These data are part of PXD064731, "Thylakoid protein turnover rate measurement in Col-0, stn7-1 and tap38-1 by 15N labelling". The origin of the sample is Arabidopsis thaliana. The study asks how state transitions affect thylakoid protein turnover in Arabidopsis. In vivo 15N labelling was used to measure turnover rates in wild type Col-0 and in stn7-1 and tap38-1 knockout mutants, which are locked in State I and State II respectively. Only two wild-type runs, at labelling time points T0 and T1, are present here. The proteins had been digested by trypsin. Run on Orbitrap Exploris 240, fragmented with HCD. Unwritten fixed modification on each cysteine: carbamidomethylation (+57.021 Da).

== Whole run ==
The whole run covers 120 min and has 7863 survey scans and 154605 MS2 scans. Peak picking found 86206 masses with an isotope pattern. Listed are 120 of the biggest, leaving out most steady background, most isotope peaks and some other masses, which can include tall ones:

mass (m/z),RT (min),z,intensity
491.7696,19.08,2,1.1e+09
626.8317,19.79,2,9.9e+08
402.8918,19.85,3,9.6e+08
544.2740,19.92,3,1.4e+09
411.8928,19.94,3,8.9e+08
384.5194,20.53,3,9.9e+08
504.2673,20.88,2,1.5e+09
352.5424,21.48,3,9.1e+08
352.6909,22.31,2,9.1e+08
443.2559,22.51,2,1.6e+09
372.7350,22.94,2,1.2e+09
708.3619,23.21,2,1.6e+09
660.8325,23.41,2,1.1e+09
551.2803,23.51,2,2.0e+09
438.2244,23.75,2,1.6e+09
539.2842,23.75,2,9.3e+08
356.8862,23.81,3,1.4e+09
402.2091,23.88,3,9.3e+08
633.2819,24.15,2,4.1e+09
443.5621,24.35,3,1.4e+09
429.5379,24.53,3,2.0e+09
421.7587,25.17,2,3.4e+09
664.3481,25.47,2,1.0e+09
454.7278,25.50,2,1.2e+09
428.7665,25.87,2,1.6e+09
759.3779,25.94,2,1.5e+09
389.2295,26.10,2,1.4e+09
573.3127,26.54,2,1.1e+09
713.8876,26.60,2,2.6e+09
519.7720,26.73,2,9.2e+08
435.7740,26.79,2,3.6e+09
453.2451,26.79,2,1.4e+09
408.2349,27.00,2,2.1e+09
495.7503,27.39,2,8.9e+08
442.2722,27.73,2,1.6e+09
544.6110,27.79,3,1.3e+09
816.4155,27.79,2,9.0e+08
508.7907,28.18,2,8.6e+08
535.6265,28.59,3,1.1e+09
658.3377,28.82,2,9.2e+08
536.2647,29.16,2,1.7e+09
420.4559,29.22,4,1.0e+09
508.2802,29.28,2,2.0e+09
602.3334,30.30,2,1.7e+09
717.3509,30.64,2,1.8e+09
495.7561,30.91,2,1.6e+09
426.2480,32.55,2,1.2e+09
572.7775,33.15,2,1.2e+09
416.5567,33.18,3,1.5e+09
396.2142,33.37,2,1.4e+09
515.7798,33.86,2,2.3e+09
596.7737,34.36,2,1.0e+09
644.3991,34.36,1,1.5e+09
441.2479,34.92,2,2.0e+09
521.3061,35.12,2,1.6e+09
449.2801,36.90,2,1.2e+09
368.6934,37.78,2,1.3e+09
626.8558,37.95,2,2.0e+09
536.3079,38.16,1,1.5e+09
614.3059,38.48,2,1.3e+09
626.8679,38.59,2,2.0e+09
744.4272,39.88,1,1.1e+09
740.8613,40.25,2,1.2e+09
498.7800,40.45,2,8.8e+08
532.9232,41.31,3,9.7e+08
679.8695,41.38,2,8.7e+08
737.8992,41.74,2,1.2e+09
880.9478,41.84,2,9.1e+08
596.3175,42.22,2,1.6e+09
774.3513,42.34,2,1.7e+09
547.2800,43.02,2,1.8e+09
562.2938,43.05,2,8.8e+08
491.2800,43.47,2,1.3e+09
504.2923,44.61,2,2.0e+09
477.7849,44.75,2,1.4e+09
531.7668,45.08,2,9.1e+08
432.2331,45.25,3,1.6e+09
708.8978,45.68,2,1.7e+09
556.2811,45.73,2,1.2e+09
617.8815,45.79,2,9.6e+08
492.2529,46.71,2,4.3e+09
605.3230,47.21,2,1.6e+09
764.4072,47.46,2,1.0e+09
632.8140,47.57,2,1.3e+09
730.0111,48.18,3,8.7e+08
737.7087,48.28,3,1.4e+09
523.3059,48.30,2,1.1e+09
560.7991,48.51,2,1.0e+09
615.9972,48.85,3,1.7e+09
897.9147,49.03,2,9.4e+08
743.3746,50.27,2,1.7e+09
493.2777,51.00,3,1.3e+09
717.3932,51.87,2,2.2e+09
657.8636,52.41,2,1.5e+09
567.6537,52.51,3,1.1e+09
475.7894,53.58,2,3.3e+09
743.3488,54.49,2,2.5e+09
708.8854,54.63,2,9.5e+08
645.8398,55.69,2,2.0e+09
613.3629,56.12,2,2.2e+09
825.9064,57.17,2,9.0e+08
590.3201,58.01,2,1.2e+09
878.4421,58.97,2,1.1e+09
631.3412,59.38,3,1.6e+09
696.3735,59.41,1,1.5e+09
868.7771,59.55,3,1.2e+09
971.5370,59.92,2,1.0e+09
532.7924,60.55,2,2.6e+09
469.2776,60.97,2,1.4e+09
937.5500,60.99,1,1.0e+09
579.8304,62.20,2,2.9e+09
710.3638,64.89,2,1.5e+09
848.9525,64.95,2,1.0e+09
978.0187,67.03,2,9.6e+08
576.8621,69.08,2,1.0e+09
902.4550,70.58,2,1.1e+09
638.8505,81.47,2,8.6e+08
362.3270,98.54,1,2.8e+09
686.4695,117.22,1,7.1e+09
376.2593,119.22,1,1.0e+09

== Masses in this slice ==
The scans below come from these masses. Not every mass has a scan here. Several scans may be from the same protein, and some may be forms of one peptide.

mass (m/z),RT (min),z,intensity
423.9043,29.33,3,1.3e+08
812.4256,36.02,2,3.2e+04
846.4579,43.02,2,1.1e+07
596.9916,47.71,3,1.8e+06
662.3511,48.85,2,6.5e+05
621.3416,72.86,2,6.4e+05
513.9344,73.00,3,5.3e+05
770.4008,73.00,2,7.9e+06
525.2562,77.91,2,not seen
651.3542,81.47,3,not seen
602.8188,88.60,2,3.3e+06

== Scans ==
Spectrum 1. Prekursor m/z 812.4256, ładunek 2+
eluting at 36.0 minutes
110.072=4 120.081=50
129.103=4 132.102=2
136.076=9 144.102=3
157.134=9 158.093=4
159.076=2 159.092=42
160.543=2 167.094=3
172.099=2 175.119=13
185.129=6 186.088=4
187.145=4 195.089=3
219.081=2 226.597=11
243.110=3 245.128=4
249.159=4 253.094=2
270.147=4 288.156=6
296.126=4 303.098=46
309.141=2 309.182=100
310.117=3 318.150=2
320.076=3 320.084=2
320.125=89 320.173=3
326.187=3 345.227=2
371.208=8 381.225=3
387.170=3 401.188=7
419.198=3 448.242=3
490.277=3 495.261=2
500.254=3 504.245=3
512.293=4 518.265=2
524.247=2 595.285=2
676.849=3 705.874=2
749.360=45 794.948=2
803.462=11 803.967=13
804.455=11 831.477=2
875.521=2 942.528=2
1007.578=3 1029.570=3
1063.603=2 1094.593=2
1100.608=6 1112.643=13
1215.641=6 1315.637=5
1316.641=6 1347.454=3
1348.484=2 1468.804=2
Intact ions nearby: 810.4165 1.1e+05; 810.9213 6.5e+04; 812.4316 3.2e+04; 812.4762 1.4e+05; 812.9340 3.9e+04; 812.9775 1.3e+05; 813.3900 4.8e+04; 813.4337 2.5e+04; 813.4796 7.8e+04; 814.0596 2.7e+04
Candidates:
- TLGHDASENILQAVR | strong
Marked peaks:
imm H 110.072
y1-NH3+ 158.093
y1+ 175.119
a2+ 187.145
y3+ 345.227
b5+ 524.247
b6+ 595.285
y12++ 676.849
y9+ 1029.570
y10+ 1100.608
y11+ 1215.641

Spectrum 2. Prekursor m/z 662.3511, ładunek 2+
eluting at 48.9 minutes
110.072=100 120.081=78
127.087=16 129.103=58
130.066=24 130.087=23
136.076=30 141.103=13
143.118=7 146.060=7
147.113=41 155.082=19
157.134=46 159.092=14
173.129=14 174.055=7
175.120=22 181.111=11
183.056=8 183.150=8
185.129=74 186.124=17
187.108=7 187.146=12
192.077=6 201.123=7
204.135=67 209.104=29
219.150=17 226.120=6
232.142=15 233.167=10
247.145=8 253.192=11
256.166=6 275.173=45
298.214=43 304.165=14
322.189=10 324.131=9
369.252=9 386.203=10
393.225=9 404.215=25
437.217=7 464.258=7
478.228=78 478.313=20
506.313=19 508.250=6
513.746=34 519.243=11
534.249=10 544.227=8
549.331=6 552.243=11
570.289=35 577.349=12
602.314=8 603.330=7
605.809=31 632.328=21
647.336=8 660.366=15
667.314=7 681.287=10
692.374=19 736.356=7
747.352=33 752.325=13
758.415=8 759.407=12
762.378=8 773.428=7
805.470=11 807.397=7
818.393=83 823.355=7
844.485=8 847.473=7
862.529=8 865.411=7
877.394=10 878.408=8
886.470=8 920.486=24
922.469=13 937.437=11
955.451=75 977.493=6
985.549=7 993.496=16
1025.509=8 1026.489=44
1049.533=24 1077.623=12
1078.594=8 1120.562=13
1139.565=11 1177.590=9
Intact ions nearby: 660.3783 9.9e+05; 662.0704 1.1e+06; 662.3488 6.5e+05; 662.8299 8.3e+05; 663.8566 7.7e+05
Candidates:
- LALAHADIDEAGK | very strong
Marked peaks:
imm H 110.072
y1-H2O+ 129.103
y1-NH3+ 130.087
y1+ 147.113
a2+ 157.134
int AH-CO 181.111
b2+ 185.129
y2-H2O+ 186.124
y2-NH3+ 187.108
y2+ 204.135
int AH 209.104
int ALA 256.166
y3+ 275.173
b3+ 298.214
int LAH 322.189
int HAD 324.131
b4+ 369.252
y4-H2O+ 386.203
int ALAH 393.225
y4+ 404.215
int HADI 437.217
y9++ 478.228
a5+ 478.313
b5+ 506.313
y10++ 513.746
y5+ 519.243
y11++ 570.289
b6+ 577.349
y12++ 605.809
y6+ 632.328
b7+ 692.374
y7+ 747.352
y8+ 818.393
b9+ 920.486
y9-H2O+ 937.437
y9+ 955.451
y10+ 1026.489
b10+ 1049.533
b11+ 1120.562
y11+ 1139.565
b12+ 1177.590

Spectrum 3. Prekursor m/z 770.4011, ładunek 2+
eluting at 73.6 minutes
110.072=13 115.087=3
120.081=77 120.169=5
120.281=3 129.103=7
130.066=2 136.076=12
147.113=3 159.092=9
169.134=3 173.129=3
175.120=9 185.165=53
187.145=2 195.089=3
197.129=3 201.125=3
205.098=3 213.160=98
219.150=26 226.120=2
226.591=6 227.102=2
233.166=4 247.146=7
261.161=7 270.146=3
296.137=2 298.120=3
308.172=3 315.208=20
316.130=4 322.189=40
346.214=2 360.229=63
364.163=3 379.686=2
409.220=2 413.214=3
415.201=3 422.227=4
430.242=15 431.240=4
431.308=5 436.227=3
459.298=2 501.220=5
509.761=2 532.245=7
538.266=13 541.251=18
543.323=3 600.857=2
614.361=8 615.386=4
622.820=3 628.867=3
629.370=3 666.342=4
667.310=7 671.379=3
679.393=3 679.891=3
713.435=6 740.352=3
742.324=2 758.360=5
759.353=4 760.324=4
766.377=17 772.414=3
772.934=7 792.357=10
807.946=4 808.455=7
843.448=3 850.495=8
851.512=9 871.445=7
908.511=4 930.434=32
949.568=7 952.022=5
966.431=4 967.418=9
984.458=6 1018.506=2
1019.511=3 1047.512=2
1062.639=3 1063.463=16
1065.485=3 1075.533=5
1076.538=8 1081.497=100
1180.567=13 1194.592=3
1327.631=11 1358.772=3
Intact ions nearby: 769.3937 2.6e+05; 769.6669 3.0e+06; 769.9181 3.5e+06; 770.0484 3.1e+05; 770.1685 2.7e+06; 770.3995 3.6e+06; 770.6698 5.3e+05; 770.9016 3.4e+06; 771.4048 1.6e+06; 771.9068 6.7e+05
Candidates:
- VLFVPW(+31.99)VETDFR | strong
Marked peaks:
imm F 120.081
imm W 159.092
int VP-CO 169.134
y1+ 175.120
a2+ 185.165
int VP 197.129
b2+ 213.160
int FV-CO 219.150
int LF-CO 233.166
int FV 247.146
int LF 261.161
int PW(+31.99) 316.130
y2+ 322.189
b3+ 360.229
int VPW(+31.99) 415.201
b4+ 459.298
y8-H2O++ 532.245
y4+ 538.266
y8++ 541.251
y5+ 667.310
y6+ 766.377
y7-H2O+ 966.431
y7-NH3+ 967.418
y7+ 984.458
y8+ 1081.497
y9+ 1180.567
y10+ 1327.631

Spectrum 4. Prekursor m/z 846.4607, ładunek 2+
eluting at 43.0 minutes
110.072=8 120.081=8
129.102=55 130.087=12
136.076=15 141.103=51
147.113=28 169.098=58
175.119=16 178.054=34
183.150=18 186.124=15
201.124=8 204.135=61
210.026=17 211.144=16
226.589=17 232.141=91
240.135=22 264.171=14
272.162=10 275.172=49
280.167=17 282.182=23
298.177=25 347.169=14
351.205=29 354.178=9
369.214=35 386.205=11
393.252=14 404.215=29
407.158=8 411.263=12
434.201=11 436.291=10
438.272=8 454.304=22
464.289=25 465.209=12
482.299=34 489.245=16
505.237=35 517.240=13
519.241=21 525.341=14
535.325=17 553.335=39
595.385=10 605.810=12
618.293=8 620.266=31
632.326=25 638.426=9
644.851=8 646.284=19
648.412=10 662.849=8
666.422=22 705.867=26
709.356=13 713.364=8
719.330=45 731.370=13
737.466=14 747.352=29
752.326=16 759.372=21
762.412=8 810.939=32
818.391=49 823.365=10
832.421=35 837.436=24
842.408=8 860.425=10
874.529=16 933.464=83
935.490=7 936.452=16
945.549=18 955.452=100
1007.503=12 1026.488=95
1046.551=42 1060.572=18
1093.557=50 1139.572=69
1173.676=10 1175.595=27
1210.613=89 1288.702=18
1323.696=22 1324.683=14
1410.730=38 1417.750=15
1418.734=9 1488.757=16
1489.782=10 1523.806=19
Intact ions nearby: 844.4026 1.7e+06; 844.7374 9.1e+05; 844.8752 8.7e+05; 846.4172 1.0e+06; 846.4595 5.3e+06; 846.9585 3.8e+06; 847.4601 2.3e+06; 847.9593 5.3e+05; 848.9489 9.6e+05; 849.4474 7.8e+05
Against scan 2, the neutral mass is about 368.22 Da heavier. Shared peaks include scan 2's y5+, y6+, y7+, y8+, y9+, y10+, y11+ and y12++. Shifted by that mass: that scan's b2+ to 553.335 (b6+ here), b3+ to 666.422 (b7+ here), b4+ to 737.466 (b8+ here), b5+ to 874.529 (b9+ here), b6+ to 945.549 (b10+ here).
Candidates:
- APLSLALAHADIDEAGK | very strong
Marked peaks:
imm H 110.072
y1-H2O+ 129.102
y1-NH3+ 130.087
a2+ 141.103
y1+ 147.113
b2+ 169.098
int PL-CO 183.150
y2-H2O+ 186.124
int LS 201.124
y2+ 204.135
int PL 211.144
b3-H2O+ 264.171
int SLA 272.162
y3+ 275.172
int PLS-H2O 280.167
b3+ 282.182
int PLS 298.177
b4-H2O+ 351.205
b4+ 369.214
y4-H2O+ 386.205
y4+ 404.215
int PLSL 411.263
a5+ 454.304
b5-H2O+ 464.289
b5+ 482.299
y10-NH3++ 505.237
y5+ 519.241
a6+ 525.341
b6-H2O+ 535.325
b6+ 553.335
int PLSLAL 595.385
y12++ 605.810
y6+ 632.326
a7+ 638.426
b13++ 644.851
b7-H2O+ 648.412
b7+ 666.422
y14++ 705.867
b8+ 737.466
y7+ 747.352
y15++ 762.412
y16++ 810.939
y8+ 818.391
precursor-H2O++ 837.436
b9+ 874.529
b10+ 945.549
y9+ 955.452
y10+ 1026.488
b11+ 1060.572
y11+ 1139.572
b12+ 1173.676
y12+ 1210.613
b13+ 1288.702
y13+ 1323.696
y14+ 1410.730
b14+ 1417.750
b15+ 1488.757
y15+ 1523.806

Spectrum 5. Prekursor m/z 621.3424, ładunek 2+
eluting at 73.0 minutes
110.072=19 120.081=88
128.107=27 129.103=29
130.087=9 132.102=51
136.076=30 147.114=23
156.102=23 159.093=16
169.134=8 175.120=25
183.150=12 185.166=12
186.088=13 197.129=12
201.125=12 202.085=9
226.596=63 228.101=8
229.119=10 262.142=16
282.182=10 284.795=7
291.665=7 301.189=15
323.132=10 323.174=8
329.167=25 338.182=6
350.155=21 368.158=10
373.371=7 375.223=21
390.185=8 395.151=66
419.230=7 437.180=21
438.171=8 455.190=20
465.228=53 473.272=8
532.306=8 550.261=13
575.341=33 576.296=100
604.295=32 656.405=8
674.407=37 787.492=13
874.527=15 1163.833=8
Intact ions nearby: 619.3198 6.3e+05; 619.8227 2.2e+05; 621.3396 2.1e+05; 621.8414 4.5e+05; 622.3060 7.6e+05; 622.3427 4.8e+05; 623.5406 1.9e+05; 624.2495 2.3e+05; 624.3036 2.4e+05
Candidates:
- (-17.03)-QAANSLVSLLDK | very strong
Marked peaks:
y1-H2O+ 129.103
y1-NH3+ 130.087
y1+ 147.114
y2+ 262.142
b4+ 368.158
y3+ 375.223
b5-H2O+ 437.180
b5+ 455.190
b6-H2O+ 550.261
y5+ 575.341
y6-H2O+ 656.405
y6+ 674.407
y7+ 787.492
y8+ 874.527

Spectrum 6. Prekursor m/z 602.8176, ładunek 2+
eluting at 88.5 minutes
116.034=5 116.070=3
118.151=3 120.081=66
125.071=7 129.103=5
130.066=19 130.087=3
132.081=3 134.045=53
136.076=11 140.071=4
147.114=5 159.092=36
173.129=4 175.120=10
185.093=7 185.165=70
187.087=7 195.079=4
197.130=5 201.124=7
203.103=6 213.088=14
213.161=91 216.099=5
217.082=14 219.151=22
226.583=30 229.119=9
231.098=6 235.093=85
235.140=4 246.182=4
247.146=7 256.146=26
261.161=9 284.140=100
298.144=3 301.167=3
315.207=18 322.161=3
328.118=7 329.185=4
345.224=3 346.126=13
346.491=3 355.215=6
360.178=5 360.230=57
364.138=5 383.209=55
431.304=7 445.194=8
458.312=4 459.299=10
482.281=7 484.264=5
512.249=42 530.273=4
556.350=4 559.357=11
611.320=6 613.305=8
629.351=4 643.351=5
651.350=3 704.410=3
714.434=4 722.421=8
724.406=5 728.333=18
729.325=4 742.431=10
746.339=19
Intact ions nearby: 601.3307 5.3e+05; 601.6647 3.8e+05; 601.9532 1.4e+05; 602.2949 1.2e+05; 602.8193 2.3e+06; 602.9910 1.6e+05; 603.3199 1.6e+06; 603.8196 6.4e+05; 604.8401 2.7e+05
Against scan 3, this peptide measures about 335.17 Da lighter. Recurring here: that scan's b2+, b3+ and b4+. Moved by the same mass: scan 3's y8+ to 746.339 (y6+ here).
Candidates:
- VLFVPWVETD | very strong
Marked peaks:
y1-H2O+ 116.034
imm F 120.081
y1+ 134.045
imm W 159.092
a2+ 185.165
int VP 197.130
int VE-CO 201.124
int ET-CO 203.103
int ET-H2O 213.088
b2+ 213.161
y2-H2O+ 217.082
int FV-CO 219.151
int VE 229.119
int ET 231.098
y2+ 235.093
int FV 247.146
int PW-CO 256.146
int LF 261.161
int PW 284.140
y3-H2O+ 346.126
b3+ 360.230
y3+ 364.138
int VPW 383.209
a4+ 431.304
y4-H2O+ 445.194
b4+ 459.299
int VPWV 482.281
int PWVE 512.249
b5+ 556.350
int PWVET 613.305
a6+ 714.434
y6-H2O+ 728.333
b6+ 742.431
y6+ 746.339

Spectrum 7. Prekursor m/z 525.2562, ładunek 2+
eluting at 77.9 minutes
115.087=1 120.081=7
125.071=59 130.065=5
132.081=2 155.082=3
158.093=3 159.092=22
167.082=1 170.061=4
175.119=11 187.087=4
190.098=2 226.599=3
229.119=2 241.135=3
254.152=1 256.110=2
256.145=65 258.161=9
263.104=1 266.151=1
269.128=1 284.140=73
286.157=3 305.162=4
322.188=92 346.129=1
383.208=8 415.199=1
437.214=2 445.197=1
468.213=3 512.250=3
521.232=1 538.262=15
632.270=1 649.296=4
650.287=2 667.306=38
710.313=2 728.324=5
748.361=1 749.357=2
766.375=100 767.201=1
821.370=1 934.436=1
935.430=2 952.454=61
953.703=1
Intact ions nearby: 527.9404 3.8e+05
Against scan 3, the neutral mass is about 490.29 Da lighter. Recurring here: scan 3's y1+, y2+, y4+, y5+ and y6+.
Candidates:
- PWVETDFR | very strong
Marked peaks:
imm F 120.081
y1-NH3+ 158.093
imm W 159.092
y1+ 175.119
int VE 229.119
a2+ 256.145
int WV-CO 258.161
int DF 263.104
b2+ 284.140
int WV 286.157
y2-NH3+ 305.162
y2+ 322.188
b3+ 383.208
int WVE 415.199
y3+ 437.214
y7-NH3++ 468.213
b4+ 512.250
y4-NH3+ 521.232
y4+ 538.262
y5-H2O+ 649.296
y5+ 667.306
b6-H2O+ 710.313
b6+ 728.324
y6-H2O+ 748.361
y6+ 766.375
y7-H2O+ 934.436
y7-NH3+ 935.430
y7+ 952.454

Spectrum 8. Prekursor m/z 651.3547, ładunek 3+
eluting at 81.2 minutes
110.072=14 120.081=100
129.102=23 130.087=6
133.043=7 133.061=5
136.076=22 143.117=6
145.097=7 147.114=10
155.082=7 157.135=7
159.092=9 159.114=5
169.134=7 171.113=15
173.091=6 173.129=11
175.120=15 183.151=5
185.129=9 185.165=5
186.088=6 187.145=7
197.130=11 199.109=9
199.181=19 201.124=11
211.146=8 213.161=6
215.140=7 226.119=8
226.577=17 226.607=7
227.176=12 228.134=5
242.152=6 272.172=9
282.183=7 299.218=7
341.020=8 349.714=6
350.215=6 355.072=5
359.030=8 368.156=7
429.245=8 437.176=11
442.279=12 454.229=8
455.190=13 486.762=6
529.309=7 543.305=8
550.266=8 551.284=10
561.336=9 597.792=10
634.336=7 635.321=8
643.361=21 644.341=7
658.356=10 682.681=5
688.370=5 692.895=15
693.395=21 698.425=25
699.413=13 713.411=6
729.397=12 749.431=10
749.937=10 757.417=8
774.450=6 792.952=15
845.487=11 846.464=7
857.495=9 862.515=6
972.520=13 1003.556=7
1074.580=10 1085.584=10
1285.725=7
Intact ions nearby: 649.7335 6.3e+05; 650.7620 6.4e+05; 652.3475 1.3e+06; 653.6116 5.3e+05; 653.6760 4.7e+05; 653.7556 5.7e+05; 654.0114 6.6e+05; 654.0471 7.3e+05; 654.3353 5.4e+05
Compared with scan 5, this peptide measures about 710.37 Da heavier. Recurring here: that scan's b4+ and b5+. Shifted by that mass: scan 5's y1+ to 857.495 (y8+ here), y2+ to 972.520 (y9+ here), y3+ to 1085.584 (y10+ here), y5+ to 1285.725 (y12+ here).
Candidates:
- (-17.03)-QAANSLVSLLDKAEASVPR | very strong
Marked peaks:
a2+ 155.082
y1+ 175.120
a3+ 226.119
y2+ 272.172
b4+ 368.156
y8++ 429.245
b5-H2O+ 437.176
b5+ 455.190
y9++ 486.762
y5+ 529.309
y10++ 543.305
b6-H2O+ 550.266
y12++ 643.361
y6+ 658.356
y13++ 692.895
y13++ isotope 693.395
y7+ 729.397
y14++ 749.431
y14++ isotope 749.937
y15++ 792.952
y8+ 857.495
y9+ 972.520
y10+ 1085.584
y12+ 1285.725

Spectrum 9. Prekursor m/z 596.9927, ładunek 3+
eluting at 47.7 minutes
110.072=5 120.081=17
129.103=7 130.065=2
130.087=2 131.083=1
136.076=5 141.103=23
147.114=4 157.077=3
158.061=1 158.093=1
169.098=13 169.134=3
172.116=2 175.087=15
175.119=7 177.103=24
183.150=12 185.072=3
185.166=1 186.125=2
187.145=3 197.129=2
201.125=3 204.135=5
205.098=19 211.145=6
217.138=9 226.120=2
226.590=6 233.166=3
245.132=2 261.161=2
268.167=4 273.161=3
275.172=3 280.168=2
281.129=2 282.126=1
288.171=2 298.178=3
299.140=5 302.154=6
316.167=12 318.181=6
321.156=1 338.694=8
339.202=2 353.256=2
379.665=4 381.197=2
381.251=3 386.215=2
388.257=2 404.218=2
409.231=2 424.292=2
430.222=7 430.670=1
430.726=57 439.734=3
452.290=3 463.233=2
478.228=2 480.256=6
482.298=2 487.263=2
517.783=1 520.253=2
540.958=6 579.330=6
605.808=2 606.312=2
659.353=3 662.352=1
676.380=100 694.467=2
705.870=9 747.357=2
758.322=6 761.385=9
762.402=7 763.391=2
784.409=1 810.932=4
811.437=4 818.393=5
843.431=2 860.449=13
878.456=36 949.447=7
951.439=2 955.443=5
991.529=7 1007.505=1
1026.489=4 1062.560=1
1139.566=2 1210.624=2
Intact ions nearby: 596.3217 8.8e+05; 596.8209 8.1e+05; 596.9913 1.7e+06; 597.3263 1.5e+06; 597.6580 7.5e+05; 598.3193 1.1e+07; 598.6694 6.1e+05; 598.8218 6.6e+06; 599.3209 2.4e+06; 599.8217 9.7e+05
Relative to scan 4, this peptide measures about 97.05 Da heavier. The peaks in common include scan 4's y9+, y10+, y11+, y12+, y12++, y14++, y15++ and y16++.
Candidates:
- PAPLSLALAHADIDEAGK | very strong
Marked peaks:
imm H 110.072
y1-H2O+ 129.103
y1-NH3+ 130.087
a2+ 141.103
y1+ 147.114
b2+ 169.098
y2-H2O+ 186.125
y2+ 204.135
y3+ 275.172
y4+ 404.218
y9++ 478.228
y16+++ 540.958
b12++ 579.330
y12++ 605.808
y12++ isotope 606.312
y13++ 662.352
y14++ 705.870
y7+ 747.357
y15++ 762.402
b16-H2O++ 784.409
y16++ 810.932
y16++ isotope 811.437
y8+ 818.393
y9+ 955.443
y10+ 1026.489
y11+ 1139.566
y12+ 1210.624

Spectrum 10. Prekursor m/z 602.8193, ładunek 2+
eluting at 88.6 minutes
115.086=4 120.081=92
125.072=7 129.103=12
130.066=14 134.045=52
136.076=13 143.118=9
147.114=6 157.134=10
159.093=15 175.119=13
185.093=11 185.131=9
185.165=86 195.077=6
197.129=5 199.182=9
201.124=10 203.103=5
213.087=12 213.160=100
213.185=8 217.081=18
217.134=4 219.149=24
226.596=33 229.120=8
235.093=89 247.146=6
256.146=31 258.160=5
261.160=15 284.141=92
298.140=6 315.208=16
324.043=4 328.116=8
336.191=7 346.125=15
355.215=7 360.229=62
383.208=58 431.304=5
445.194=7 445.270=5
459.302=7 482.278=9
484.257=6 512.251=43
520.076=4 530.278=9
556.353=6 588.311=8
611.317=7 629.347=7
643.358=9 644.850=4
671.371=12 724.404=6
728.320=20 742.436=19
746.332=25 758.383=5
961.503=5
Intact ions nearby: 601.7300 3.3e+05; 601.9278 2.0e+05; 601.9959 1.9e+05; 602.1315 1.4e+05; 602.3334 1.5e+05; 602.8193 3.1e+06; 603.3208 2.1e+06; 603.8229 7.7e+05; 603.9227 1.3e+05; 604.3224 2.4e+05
The same precursor as scan 6 and at about the same time. Shared peaks include that scan's b2+, b3+, b4+, b5+, b6+, y1+, y2+ and y6+.
Candidates:
- VLFVPWVETD | very strong
Marked peaks:
imm F 120.081
y1+ 134.045
imm W 159.093
a2+ 185.165
int VP 197.129
int VE-CO 201.124
b2+ 213.160
y2-H2O+ 217.081
int FV-CO 219.149
int VE 229.120
y2+ 235.093
int FV 247.146
int PW-CO 256.146
int LF 261.160
int PW 284.141
y3-H2O+ 346.125
b3+ 360.229
int VPW 383.208
a4+ 431.304
y4-H2O+ 445.194
b4+ 459.302
int VPWV 482.278
int PWVE 512.251
int FVPW 530.278
b5+ 556.353
y6-H2O+ 728.320
b6+ 742.436
y6+ 746.332

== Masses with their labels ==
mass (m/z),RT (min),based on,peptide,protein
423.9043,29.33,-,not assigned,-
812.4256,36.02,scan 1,TLGHDASENILQAVR,APY2
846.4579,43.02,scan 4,APLSLALAHADIDEAGK,petC
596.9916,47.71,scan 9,PAPLSLALAHADIDEAGK,petC
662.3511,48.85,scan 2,LALAHADIDEAGK,petC
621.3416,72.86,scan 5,(-17.03)-QAANSLVSLLDK,APY2
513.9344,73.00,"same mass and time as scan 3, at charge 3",VLFVPW(+31.99)VETDFR,petC
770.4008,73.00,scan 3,VLFVPW(+31.99)VETDFR,petC
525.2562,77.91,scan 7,PWVETDFR,petC
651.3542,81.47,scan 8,(-17.03)-QAANSLVSLLDKAEASVPR,APY2
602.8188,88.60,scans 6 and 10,VLFVPWVETD,petC

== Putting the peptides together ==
- Scans 1, 5 and 8: 3 peptides of Apyrase 2 (APY2, Q9SPM5). These scans cover residues 121-139 and 157-171 of its 472 residues.
- Scans 2, 3, 4, 6, 7, 9 and 10: 6 peptides of Cytochrome b6-f complex iron-sulfur subunit, chloroplastic (petC, Q9ZR03). These scans cover residues 192-221 of its 229 residues.